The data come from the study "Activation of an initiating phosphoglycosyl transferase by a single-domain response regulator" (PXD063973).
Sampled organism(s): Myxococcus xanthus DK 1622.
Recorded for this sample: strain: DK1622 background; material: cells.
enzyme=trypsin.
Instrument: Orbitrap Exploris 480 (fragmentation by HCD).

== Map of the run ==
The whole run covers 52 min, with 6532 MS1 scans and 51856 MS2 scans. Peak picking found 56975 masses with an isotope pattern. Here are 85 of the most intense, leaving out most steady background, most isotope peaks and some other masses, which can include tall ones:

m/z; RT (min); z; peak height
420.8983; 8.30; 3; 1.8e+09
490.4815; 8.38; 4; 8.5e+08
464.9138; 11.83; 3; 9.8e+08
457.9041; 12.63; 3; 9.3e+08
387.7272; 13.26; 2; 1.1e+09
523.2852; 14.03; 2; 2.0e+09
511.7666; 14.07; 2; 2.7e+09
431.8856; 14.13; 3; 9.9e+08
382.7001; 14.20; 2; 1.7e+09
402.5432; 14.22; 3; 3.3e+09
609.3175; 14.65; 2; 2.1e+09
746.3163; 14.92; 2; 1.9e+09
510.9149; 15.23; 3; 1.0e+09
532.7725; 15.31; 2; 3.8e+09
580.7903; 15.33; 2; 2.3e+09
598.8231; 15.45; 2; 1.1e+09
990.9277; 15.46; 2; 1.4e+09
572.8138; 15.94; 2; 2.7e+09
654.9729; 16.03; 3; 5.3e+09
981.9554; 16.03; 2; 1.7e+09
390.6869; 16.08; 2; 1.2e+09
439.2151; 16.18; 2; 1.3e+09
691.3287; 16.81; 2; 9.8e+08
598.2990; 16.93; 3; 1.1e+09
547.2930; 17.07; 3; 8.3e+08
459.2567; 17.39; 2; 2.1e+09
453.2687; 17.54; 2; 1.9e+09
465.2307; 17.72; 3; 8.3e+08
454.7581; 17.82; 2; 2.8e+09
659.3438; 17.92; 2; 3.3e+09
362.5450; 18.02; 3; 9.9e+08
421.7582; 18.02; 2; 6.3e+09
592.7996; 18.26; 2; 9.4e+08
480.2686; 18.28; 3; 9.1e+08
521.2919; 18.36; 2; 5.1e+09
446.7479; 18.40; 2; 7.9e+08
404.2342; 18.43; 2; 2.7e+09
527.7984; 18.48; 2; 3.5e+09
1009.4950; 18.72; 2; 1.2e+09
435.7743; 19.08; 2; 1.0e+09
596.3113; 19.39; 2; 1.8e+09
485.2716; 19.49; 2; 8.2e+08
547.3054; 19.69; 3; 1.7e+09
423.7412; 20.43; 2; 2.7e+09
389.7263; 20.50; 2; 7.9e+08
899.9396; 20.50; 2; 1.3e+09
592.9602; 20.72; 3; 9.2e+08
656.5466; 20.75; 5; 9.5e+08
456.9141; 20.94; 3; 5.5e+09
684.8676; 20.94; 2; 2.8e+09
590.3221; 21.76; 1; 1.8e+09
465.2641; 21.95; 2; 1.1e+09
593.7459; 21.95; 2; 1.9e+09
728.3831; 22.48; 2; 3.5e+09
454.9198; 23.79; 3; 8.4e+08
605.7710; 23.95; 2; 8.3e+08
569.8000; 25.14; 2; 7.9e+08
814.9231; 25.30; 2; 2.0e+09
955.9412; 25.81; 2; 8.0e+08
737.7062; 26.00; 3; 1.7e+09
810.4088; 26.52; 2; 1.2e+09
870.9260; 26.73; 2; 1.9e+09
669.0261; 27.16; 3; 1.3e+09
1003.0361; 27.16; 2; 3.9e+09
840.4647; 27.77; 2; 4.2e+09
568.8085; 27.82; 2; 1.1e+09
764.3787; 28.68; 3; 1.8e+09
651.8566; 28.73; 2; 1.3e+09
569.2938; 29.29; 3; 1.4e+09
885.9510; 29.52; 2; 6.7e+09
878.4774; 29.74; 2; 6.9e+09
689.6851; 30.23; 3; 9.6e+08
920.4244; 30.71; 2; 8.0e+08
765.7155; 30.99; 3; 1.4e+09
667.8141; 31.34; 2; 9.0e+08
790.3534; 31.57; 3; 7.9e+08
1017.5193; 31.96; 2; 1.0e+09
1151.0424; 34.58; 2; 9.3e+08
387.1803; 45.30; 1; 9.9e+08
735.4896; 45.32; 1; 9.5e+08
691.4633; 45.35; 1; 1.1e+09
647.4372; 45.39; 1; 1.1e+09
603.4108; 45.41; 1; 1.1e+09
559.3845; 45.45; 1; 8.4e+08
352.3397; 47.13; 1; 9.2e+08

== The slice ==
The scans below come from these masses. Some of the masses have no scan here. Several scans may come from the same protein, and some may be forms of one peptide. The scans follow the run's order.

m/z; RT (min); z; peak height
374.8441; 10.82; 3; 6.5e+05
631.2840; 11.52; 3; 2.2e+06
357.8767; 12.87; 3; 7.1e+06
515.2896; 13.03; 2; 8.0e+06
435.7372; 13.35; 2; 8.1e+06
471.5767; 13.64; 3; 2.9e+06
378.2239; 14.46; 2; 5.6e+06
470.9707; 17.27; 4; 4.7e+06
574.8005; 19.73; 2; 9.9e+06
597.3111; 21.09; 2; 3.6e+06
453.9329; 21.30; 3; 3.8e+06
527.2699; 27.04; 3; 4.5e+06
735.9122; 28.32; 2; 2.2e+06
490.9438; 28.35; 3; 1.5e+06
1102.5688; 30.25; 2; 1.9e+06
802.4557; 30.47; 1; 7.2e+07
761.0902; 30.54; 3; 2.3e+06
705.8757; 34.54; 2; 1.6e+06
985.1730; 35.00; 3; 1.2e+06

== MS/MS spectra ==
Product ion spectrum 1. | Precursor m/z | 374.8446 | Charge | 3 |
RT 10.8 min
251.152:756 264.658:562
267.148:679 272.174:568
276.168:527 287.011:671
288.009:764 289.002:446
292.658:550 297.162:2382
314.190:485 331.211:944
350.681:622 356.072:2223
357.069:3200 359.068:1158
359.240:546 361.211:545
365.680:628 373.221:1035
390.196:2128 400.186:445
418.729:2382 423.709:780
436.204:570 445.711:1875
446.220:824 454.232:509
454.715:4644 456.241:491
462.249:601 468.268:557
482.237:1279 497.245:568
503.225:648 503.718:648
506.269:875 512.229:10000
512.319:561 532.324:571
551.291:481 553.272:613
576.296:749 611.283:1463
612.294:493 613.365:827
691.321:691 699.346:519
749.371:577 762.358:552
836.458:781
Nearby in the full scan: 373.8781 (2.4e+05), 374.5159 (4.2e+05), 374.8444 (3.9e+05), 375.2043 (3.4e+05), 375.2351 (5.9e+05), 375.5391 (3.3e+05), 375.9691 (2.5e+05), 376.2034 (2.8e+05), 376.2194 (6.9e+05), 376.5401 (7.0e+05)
Possible identities: {"VDEADDFRR": "98%"}
Protein: Outer membrane protein beta-barrel domain-containing protein (MXAN_4686, Q1D3C1)
Ions assigned:
297.162 y4++
390.196 y6++
454.715 y7++
512.229 y8++
314.190 y2-NH3
576.296 y4-NH3
691.321 y5-NH3
762.358 y6-NH3
445.711 y7-H2O++
503.225 y8-H2O++
503.718 y8-NH3++

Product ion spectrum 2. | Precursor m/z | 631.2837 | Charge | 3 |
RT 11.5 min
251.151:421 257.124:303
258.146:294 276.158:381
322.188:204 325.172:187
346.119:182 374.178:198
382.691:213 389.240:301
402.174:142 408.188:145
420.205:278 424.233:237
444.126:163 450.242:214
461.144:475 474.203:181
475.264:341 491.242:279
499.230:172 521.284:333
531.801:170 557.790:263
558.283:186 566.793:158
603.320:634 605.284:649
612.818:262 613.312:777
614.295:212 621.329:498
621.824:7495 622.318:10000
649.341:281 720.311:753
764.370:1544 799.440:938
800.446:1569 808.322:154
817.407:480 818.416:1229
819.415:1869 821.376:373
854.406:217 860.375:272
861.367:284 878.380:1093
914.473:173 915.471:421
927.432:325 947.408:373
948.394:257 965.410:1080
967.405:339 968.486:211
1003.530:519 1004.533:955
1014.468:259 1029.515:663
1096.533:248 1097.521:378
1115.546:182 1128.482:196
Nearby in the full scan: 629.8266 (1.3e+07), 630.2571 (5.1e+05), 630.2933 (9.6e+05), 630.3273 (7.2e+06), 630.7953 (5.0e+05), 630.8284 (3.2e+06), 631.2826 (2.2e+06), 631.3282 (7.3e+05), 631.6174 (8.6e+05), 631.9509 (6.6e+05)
Possible identities: {"LHAQAQDYSGTDNANMR": "99%"}
Protein: Peptidase, M36 (Fungalysin) family (MXAN_3564, Q1D6G9)
Ions assigned:
420.205 y3
491.242 y4
605.284 y5
720.311 y6
878.380 y8
965.410 y9
1128.482 y10
251.151 b2
322.188 b3
450.242 b4
521.284 b5
649.341 b6
325.172 b6++
764.370 b7
382.691 b7++
927.432 b8
1014.468 b9
402.174 y7-H2O++
860.375 y8-H2O
947.408 y9-H2O
948.394 y9-NH3
474.203 y9-H2O++
374.178 b7-NH3++
499.230 b9-NH3++

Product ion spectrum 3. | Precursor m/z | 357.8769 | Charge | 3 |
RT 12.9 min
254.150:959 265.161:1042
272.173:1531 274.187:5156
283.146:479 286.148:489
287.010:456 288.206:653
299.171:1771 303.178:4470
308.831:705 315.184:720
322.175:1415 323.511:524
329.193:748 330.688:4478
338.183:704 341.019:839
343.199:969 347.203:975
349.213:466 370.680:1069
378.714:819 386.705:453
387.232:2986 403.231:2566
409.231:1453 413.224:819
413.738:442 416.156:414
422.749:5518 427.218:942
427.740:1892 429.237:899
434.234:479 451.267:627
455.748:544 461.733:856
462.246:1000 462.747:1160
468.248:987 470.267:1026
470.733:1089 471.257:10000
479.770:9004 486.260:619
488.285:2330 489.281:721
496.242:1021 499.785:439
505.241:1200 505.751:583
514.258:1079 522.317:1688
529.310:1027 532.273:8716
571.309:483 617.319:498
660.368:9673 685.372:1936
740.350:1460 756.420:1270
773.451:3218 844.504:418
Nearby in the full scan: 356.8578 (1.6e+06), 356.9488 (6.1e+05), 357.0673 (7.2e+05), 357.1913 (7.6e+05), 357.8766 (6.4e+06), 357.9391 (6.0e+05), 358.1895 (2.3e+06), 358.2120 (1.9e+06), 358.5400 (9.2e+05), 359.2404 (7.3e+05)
Possible identities: {"LNALKEEVR": "99%"}
Protein: ClpA/B family protein (MXAN_4178, Q1D4S0)
Ions assigned:
274.187 y2
403.231 y3
532.273 y4
660.368 y5
330.688 y5++
773.451 y6
387.232 y6++
422.749 y7++
479.770 y8++
299.171 b3
514.258 y4-H2O
322.175 y5-NH3++
756.420 y6-NH3
378.714 y6-NH3++
471.257 y8-NH3++

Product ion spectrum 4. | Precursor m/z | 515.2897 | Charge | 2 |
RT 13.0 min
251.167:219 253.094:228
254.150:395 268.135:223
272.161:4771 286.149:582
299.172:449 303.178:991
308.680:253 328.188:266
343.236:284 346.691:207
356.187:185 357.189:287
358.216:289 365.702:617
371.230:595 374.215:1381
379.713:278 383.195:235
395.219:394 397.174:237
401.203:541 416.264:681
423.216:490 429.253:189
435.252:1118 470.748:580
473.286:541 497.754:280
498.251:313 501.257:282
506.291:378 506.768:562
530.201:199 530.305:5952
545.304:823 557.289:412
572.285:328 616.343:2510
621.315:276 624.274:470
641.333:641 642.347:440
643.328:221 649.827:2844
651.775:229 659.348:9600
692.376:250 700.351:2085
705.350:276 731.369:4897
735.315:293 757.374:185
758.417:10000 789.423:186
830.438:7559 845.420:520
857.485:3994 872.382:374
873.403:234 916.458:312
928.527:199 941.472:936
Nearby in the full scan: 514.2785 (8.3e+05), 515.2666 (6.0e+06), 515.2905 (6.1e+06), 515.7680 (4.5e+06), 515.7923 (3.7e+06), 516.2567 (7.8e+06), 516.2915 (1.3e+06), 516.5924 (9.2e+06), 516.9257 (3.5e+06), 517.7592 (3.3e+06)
Possible identities: {"TAVVEGVAQR": "99%"}
Protein: ClpA/B family protein (MXAN_4178, Q1D4S0)
Ions assigned:
303.178 y2
374.215 y3
473.286 y4
530.305 y5
659.348 y6
758.417 y7
379.713 y7++
857.485 y8
928.527 y9
272.161 b3
371.230 b4
557.289 b6
286.149 y2-NH3
357.189 y3-NH3
641.333 y6-H2O
254.150 b3-H2O
343.236 a4
299.172 VAQ internal
328.188 VVE internal

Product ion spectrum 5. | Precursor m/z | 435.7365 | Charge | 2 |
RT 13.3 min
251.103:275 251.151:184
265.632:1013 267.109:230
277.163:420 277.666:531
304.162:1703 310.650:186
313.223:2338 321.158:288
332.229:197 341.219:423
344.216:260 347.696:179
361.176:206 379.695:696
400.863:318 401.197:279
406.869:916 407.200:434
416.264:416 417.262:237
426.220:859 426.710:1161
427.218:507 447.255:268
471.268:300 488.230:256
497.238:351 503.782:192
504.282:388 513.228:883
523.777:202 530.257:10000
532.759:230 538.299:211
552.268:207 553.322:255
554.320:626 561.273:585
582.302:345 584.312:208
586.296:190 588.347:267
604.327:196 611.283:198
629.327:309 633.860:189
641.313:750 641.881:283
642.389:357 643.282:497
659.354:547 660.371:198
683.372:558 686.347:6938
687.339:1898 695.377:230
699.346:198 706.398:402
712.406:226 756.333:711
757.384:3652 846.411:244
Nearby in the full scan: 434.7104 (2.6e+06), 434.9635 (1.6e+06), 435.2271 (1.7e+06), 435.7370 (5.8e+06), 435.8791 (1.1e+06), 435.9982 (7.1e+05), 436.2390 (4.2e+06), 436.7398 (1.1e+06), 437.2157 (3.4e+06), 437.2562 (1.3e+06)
Possible identities: {"LAGVPEER": "99%"}
Protein: ClpA/B family protein (MXAN_4178, Q1D4S0)
Ions assigned:
304.162 y2
530.257 y4
265.632 y4++
629.327 y5
686.347 y6
757.384 y7
341.219 b4
513.228 y4-NH3
313.223 a4
Another precursor seems to contribute: SPGAFFDHDKGK, charge 3, m/z 435.88; its peaks: y3 332.229, y4 447.255, y5 584.312, y6 699.346, y7 846.411

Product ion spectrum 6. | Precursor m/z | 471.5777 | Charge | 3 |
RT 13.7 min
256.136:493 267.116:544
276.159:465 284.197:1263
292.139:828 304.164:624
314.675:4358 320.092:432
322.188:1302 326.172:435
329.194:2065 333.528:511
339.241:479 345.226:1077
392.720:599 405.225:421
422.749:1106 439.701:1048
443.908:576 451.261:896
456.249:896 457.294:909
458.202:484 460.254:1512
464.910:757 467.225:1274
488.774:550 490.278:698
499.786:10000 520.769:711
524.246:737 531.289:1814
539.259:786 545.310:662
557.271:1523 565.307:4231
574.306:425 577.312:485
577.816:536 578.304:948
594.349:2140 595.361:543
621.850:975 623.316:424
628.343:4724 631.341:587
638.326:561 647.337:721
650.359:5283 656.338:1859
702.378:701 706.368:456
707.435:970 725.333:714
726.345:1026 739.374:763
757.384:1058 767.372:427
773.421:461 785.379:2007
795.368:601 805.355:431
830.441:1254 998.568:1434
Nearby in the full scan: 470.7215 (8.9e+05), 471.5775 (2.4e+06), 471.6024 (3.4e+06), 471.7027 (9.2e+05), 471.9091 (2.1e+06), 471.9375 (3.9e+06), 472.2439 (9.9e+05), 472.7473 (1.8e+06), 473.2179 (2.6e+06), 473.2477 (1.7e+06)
Possible identities: {"EGRDVVEPADVAR": "99%"}
Protein: ClpA/B family protein (MXAN_4178, Q1D4S0)
Ions assigned:
345.226 y3
460.254 y4
531.289 y5
628.343 y6
314.675 y6++
757.384 y7
458.202 b4
557.271 b5
656.338 b6
785.379 b7
739.374 y7-H2O
539.259 b5-H2O
638.326 b6-H2O
767.372 b7-H2O
326.172 VEP internal
Another precursor seems to contribute: IGIMPGHIHKPGR, charge 3, m/z 471.60; its peaks: b3 284.197, y3 329.194, y5 594.349, b7 706.368, y6 707.435, y9 998.568

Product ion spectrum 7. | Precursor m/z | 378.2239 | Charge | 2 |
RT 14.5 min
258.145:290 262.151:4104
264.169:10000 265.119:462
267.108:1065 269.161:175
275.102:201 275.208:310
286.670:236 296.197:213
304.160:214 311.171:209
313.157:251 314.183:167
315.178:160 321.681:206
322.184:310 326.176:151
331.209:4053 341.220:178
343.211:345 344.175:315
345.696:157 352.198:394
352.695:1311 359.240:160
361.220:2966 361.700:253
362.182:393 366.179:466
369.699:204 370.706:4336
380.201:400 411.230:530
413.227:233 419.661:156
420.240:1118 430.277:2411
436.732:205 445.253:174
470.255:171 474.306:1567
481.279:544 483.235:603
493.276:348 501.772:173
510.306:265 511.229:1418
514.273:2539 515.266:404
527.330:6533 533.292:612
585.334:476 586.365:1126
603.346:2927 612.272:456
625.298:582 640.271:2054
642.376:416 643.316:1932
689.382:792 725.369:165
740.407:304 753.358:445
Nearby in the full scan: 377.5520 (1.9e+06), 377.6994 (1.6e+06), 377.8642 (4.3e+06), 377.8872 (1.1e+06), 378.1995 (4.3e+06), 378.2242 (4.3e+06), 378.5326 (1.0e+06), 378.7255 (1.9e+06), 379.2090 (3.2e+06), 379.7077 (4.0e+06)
Possible identities: {"LDPVVGR": "65%", "none of these": "35%"}
Protein: ClpA/B family protein (MXAN_4178, Q1D4S0), if the peptide is right
Ions assigned:
331.209 y3
430.277 y4
527.330 y5
264.169 y5++
321.681 y6++
314.183 y3-NH3
510.306 y5-NH3
296.197 PVV internal

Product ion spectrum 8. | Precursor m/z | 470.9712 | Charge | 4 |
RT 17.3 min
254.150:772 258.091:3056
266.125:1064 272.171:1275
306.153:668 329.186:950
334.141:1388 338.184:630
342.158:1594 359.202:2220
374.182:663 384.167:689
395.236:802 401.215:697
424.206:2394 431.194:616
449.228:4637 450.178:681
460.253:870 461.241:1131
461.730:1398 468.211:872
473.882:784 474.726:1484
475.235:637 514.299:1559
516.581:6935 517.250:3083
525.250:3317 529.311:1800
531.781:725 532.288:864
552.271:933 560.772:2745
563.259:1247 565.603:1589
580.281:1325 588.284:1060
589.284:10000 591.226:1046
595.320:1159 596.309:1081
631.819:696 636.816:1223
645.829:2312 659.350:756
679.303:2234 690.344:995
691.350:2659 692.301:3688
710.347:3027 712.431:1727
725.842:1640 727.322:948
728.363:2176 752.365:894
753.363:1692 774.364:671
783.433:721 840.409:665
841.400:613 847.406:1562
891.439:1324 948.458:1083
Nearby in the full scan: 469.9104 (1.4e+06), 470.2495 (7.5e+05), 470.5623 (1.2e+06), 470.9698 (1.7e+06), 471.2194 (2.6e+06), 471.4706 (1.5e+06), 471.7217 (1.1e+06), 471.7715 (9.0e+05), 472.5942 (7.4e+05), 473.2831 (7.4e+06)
Possible identities: {"GEFPC[Carbamidomethyl]IGATTHDEYRK": "99%"}
Protein: ClpA/B family protein (MXAN_4178, Q1D4S0)
Ions assigned:
595.320 y4
710.347 y5
847.406 y6
424.206 y6++
948.458 y7
474.726 y7++
525.250 y8++
560.772 y9++
374.182 y9+++
589.284 y10++
645.829 y11++
725.842 y12++
774.364 y13++
516.581 y13+++
565.603 y14+++
334.141 b3
431.194 b4
591.226 b5
580.281 y10-H2O++
636.816 y11-H2O++
258.091 PC[Carbamidomethyl] internal

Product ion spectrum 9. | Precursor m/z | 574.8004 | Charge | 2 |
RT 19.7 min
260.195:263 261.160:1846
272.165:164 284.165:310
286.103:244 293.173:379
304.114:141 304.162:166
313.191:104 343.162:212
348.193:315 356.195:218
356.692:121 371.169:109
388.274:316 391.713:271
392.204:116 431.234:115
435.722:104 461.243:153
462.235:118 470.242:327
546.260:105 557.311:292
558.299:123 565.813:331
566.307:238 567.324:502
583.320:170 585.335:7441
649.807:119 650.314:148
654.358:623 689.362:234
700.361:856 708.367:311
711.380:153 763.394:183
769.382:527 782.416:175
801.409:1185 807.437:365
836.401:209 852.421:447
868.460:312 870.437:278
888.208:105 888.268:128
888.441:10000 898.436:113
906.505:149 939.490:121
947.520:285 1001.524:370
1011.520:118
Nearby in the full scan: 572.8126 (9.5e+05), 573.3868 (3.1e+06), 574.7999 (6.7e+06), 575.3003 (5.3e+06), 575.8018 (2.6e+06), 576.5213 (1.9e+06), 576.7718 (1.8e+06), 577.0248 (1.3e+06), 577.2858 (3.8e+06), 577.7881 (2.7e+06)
Possible identities: {"FISTDPALER": "99%"}
Protein: ClpA/B family protein (MXAN_4178, Q1D4S0)
Ions assigned:
304.162 y2
585.335 y5
293.173 y5++
700.361 y6
801.409 y7
888.441 y8
1001.524 y9
261.160 b2
348.193 b3
567.324 y5-H2O
284.165 y5-H2O++
392.204 y7-H2O++
870.437 y8-H2O
435.722 y8-H2O++
546.260 b5-H2O
286.103 STD-H2O internal
304.114 STD internal
Another precursor seems to contribute: NQQVIQAAVDSPPTPR, charge 3, m/z 574.30; its peaks: b3 371.169, b5 583.320, y6 654.358, b6 711.380, y7 769.382, b7 782.416, y9 939.490

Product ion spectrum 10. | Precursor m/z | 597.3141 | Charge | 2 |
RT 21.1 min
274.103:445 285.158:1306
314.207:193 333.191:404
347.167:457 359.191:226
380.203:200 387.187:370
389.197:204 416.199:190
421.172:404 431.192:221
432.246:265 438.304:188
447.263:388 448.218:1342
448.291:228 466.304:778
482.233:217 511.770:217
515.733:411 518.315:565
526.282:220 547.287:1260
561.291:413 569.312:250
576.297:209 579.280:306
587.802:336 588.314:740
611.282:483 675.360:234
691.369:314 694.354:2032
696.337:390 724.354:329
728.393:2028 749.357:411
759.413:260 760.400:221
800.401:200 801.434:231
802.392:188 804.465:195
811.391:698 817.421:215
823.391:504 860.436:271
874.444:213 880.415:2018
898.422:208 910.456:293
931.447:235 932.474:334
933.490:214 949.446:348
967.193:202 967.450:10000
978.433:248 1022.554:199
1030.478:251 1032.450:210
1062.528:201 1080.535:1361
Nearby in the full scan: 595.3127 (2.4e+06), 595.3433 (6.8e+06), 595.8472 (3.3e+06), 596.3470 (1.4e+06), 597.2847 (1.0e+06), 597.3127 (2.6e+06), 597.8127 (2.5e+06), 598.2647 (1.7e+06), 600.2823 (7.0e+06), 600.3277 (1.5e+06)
Possible identities: {"ILSGEFVTGDR": "99%"}
Protein: ClpA/B family protein (MXAN_4178, Q1D4S0)
Ions assigned:
347.167 y3
448.218 y4
547.287 y5
694.354 y6
823.391 y7
880.415 y8
967.450 y9
1080.535 y10
314.207 b3
431.192 y4-NH3
949.446 y9-H2O
1062.528 y10-H2O
728.393 b7-H2O
588.314 precursor-H2O++
274.103 SGE internal
387.187 LSGE internal
421.172 SGEF internal

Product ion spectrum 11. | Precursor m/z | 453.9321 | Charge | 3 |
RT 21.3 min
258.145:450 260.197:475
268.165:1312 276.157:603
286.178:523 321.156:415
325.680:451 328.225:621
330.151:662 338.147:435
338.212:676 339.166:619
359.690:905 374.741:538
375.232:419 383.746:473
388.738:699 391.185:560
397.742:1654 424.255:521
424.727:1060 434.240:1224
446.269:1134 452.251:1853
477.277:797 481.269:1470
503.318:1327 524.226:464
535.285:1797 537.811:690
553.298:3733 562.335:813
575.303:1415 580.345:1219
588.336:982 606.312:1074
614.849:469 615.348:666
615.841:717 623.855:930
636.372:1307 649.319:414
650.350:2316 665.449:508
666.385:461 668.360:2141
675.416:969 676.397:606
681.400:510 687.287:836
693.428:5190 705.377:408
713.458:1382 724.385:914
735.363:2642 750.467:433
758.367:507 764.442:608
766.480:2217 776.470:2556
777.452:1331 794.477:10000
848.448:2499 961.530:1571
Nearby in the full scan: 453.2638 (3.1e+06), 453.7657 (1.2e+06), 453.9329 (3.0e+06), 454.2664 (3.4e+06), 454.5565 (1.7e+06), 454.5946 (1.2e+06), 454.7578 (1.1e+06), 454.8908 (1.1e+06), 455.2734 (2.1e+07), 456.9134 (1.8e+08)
Possible identities: {"IATLLLEESSKR": "99%"}
Protein: ClpA/B family protein (MXAN_4178, Q1D4S0)
Ions assigned:
477.277 y4
735.363 y6
848.448 y7
424.727 y7++
961.530 y8
481.269 y8++
537.811 y9++
588.336 y10++
623.855 y11++
286.178 b3
614.849 y11-H2O++
268.165 b3-H2O
328.225 TLL internal
615.348 y11-H2O++ isotope

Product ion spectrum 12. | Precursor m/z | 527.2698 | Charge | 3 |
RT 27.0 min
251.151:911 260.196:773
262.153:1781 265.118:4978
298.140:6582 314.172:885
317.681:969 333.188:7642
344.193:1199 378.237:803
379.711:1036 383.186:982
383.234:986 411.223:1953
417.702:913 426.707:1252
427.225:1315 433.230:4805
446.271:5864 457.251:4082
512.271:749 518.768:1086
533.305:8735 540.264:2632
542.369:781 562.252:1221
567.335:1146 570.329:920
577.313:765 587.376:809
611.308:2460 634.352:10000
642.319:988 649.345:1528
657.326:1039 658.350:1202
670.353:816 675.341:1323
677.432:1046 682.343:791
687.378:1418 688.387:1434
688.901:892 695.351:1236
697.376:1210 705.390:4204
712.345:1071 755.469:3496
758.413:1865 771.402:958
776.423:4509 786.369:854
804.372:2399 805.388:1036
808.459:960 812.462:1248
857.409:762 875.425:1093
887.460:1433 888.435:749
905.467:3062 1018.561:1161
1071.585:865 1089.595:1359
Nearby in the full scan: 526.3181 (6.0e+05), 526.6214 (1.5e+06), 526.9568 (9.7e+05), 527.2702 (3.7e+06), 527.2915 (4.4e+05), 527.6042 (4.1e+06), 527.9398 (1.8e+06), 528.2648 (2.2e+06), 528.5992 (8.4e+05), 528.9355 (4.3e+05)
Possible identities: {"YTPEALEAATSLASR": "99%"}
Protein: ClpA/B family protein (MXAN_4178, Q1D4S0)
Ions assigned:
262.153 y2
333.188 y3
446.271 y4
533.305 y5
634.352 y6
317.681 y6++
705.390 y7
776.423 y8
905.467 y9
1018.561 y10
1089.595 y11
658.350 y13++
265.118 b2
562.252 b5
675.341 b6
804.372 b7
875.425 b8
687.378 y7-H2O
344.193 y7-H2O++
758.413 y8-H2O
379.711 y8-H2O++
887.460 y9-H2O
888.435 y9-NH3
1071.585 y11-H2O
649.345 y13-H2O++
657.326 b6-H2O
786.369 b7-H2O
857.409 b8-H2O
298.140 PEA internal
314.172 EAL internal
411.223 PEAL internal
540.264 PEALE internal
611.308 PEALEA internal

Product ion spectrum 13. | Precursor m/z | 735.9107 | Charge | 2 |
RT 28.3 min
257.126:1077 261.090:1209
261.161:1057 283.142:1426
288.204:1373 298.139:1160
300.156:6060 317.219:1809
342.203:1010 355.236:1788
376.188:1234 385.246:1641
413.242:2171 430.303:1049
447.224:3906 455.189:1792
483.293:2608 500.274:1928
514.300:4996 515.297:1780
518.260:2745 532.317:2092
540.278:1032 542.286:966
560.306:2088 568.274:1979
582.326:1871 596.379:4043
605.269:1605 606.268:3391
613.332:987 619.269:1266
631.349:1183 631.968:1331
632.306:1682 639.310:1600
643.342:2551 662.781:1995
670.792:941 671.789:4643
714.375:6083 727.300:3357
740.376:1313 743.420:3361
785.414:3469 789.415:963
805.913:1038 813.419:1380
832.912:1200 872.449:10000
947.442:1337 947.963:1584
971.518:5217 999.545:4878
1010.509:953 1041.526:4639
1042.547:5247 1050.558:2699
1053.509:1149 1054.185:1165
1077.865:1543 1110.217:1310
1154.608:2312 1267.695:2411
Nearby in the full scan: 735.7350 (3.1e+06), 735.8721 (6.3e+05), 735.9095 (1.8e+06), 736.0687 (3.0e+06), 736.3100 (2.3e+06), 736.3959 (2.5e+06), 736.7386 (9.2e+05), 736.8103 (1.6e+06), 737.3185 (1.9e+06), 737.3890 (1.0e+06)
Possible identities: {"AREVEEVIDILGK": "90%"}
Protein: ClpA/B family protein (MXAN_4178, Q1D4S0)
Ions assigned:
317.219 y3
430.303 y4
813.419 b7
1041.526 b9
1154.608 b10
1267.695 b11
568.274 b5-NH3
Another precursor seems to contribute: LIQQLPEGGNIAVSAAEPELR, charge 3, m/z 735.73; its peaks: y2 288.204, b3 355.236, b4 483.293, y4 514.300, b5 596.379, y5 643.342, y7 785.414, y8 872.449, y9 971.518, b10 1050.558

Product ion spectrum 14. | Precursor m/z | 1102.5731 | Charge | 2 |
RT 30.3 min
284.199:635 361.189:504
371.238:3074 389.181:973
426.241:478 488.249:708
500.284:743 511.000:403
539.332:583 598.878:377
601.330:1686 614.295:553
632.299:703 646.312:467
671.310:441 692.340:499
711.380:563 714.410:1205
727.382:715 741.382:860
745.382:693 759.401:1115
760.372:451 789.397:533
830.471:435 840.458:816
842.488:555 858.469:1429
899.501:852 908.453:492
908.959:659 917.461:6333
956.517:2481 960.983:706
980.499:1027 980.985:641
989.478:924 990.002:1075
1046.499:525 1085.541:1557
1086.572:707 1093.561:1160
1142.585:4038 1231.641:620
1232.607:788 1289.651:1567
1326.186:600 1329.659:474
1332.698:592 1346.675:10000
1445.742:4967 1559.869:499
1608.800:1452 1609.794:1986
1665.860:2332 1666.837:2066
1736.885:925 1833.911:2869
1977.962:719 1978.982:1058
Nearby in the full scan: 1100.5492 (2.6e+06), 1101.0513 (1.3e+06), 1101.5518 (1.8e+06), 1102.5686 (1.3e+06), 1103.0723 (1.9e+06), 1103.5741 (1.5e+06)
Possible identities: {"LIGSPAGYVGFGEGGQLTEPVR": "99%"}
Protein: ClpA/B family protein (MXAN_4178, Q1D4S0)
Ions assigned:
371.238 y3
500.284 y4
601.330 y5
714.410 y6
842.488 y7
899.501 y8
956.517 y9
1085.541 y10
1142.585 y11
1289.651 y12
1346.675 y13
1445.742 y14
1608.800 y15
1736.885 y17
917.461 y18++
960.983 y19++
1977.962 y20
989.478 y20++
284.199 b3
759.401 b8
858.469 b9
1833.911 b19
1329.659 y13-NH3
908.453 y18-H2O++
908.959 y18-NH3++
980.499 y20-H2O++
980.985 y20-NH3++
741.382 b8-H2O
840.458 b9-H2O
1093.561 precursor-H2O++
361.189 VGFG internal
389.181 PAGY internal
488.249 PAGYV internal
1609.794 y15 isotope

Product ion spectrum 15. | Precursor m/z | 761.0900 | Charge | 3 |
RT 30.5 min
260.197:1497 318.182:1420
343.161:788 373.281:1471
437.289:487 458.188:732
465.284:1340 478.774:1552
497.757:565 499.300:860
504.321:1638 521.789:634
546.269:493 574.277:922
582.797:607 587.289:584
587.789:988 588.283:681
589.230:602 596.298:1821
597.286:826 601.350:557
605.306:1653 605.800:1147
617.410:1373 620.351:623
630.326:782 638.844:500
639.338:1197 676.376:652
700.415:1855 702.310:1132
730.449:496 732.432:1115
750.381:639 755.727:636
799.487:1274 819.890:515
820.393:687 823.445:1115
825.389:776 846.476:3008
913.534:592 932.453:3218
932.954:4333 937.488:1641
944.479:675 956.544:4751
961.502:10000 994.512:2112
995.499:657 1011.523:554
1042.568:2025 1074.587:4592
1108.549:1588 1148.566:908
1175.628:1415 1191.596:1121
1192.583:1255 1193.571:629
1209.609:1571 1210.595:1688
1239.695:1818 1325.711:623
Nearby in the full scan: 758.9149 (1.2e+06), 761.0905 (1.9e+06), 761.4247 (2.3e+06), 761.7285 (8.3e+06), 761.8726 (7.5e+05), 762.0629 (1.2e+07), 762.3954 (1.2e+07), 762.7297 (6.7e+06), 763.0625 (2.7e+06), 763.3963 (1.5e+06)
Possible identities: {"RFTPVVVNEPSVPETVEILR": "90%"}
Protein: ClpA/B family protein (MXAN_4178, Q1D4S0)
Ions assigned:
730.449 y6
956.544 y8
478.774 y8++
1239.695 y11
620.351 y11++
601.350 b5
700.415 b6
799.487 b7
913.534 b8
1042.568 b9
521.789 b9++
1325.711 b12
343.161 VNE internal
Another precursor seems to contribute: IITHPNFNGNTLDNDIMLIK, charge 3, m/z 761.73; its peaks: y2 260.197, y3 373.281, b4 465.284, y4 504.321, y5 617.410, b6 676.376, y6 732.432, b7 823.445, y7 846.476, b8 937.488, y8 961.502, b9 994.512, y9 1074.587, b10 1108.549, y10 1175.628, b11 1209.609

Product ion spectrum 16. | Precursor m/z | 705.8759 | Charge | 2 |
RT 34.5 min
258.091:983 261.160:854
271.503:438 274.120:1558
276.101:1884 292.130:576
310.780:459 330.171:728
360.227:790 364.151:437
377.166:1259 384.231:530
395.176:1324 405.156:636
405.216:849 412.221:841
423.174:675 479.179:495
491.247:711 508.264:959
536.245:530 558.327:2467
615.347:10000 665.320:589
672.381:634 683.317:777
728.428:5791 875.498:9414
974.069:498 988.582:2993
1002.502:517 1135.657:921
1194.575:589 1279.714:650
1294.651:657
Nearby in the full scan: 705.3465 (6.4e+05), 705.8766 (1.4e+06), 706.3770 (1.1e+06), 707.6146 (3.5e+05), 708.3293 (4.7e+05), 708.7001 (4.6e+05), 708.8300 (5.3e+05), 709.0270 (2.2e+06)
Possible identities: {"MGSFLFLGPTGVGK": "99%"}
Protein: ClpA/B family protein (MXAN_4178, Q1D4S0)
Ions assigned:
360.227 y4
558.327 y6
615.347 y7
728.428 y8
875.498 y9
988.582 y10
1135.657 y11
1279.714 y13
276.101 b3
423.174 b4
536.245 b5
683.317 b6
258.091 b3-H2O
405.156 b4-H2O
665.320 b6-H2O
395.176 a4
261.160 FL internal
274.120 GSF-H2O internal
292.130 GSF internal
405.216 GSFL internal
412.221 PTGVG internal

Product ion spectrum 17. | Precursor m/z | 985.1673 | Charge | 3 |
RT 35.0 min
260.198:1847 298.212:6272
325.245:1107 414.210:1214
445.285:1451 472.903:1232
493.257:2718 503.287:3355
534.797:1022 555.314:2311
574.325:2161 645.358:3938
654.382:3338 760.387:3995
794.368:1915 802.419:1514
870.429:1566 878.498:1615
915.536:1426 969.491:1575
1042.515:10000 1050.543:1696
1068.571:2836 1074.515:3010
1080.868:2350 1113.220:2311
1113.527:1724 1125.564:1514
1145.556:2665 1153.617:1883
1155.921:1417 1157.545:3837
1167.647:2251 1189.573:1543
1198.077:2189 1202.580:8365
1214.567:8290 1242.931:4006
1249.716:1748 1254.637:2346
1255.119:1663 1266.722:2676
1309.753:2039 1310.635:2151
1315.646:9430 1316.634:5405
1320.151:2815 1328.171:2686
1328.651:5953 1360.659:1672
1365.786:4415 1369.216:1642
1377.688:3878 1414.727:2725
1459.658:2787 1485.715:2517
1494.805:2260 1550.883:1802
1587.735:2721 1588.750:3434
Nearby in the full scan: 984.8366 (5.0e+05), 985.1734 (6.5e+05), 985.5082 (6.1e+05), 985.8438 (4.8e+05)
Possible identities: {"VVVFIDEIHTLVGAGSTGDGPQDAANELK via the M+1 peak": "99%"}
Protein: ClpA/B family protein (MXAN_4178, Q1D4S0)
Ions assigned:
260.198 y2
503.287 y4
574.325 y5
645.358 y6
760.387 y7
493.257 y9++
1042.515 y10
1157.545 y11
1214.567 y12
1459.658 y15
1587.735 y17
794.368 y17++
1198.077 y24++
1254.637 y25++
1328.171 y26++
1377.688 y27++
298.212 b3
445.285 b4
802.419 b7
915.536 b8
1153.617 b10
1266.722 b11
1365.786 b12
1550.883 b15
870.429 y8-H2O
1189.573 y24-NH3++
1145.556 b23-H2O++
1588.750 y17 isotope

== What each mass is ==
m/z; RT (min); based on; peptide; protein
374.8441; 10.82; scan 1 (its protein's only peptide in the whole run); VDEADDFRR; Outer membrane protein beta-barrel domain-containing protein (Q1D3C1) (rests on one peptide)
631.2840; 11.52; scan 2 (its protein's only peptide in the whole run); LHAQAQDYSGTDNANMR; Peptidase, M36 (Fungalysin) family (Q1D6G9) (rests on one peptide)
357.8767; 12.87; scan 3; LNALKEEVR; ClpA/B family protein (Q1D4S0)
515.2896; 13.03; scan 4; TAVVEGVAQR; ClpA/B family protein (Q1D4S0)
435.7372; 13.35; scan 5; LAGVPEER; ClpA/B family protein (Q1D4S0)
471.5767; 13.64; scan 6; EGRDVVEPADVAR; ClpA/B family protein (Q1D4S0)
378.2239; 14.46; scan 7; LDPVVGR (uncertain); ClpA/B family protein (Q1D4S0), if the peptide is right
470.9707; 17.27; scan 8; GEFPC[Carbamidomethyl]IGATTHDEYRK; ClpA/B family protein (Q1D4S0)
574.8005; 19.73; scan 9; FISTDPALER; ClpA/B family protein (Q1D4S0)
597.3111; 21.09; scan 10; ILSGEFVTGDR; ClpA/B family protein (Q1D4S0)
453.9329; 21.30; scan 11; IATLLLEESSKR; ClpA/B family protein (Q1D4S0)
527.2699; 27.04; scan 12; YTPEALEAATSLASR; ClpA/B family protein (Q1D4S0)
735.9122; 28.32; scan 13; AREVEEVIDILGK; ClpA/B family protein (Q1D4S0)
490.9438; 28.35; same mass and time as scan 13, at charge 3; AREVEEVIDILGK; ClpA/B family protein (Q1D4S0)
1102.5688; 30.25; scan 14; LIGSPAGYVGFGEGGQLTEPVR; ClpA/B family protein (Q1D4S0)
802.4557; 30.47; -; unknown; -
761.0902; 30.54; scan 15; RFTPVVVNEPSVPETVEILR; ClpA/B family protein (Q1D4S0)
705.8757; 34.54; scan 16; MGSFLFLGPTGVGK; ClpA/B family protein (Q1D4S0)
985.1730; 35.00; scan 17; VVVFIDEIHTLVGAGSTGDGPQDAANELK via the M+1 peak; ClpA/B family protein (Q1D4S0)

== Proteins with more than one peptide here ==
- Scans 3, 4, 5, 6, 8, 9, 10, 11, 12, 13, 14, 15, 16 and 17: 14 peptides of ClpA/B family protein (MXAN_4178, Q1D4S0). These scans cover residues 280-292, 309-318, 353-361, 367-395, 401-446, 460-474, 499-511, 516-523, 570-583, 618-639, 753-764 and 814-824 of its 839 residues. Scan 7 may belong here too.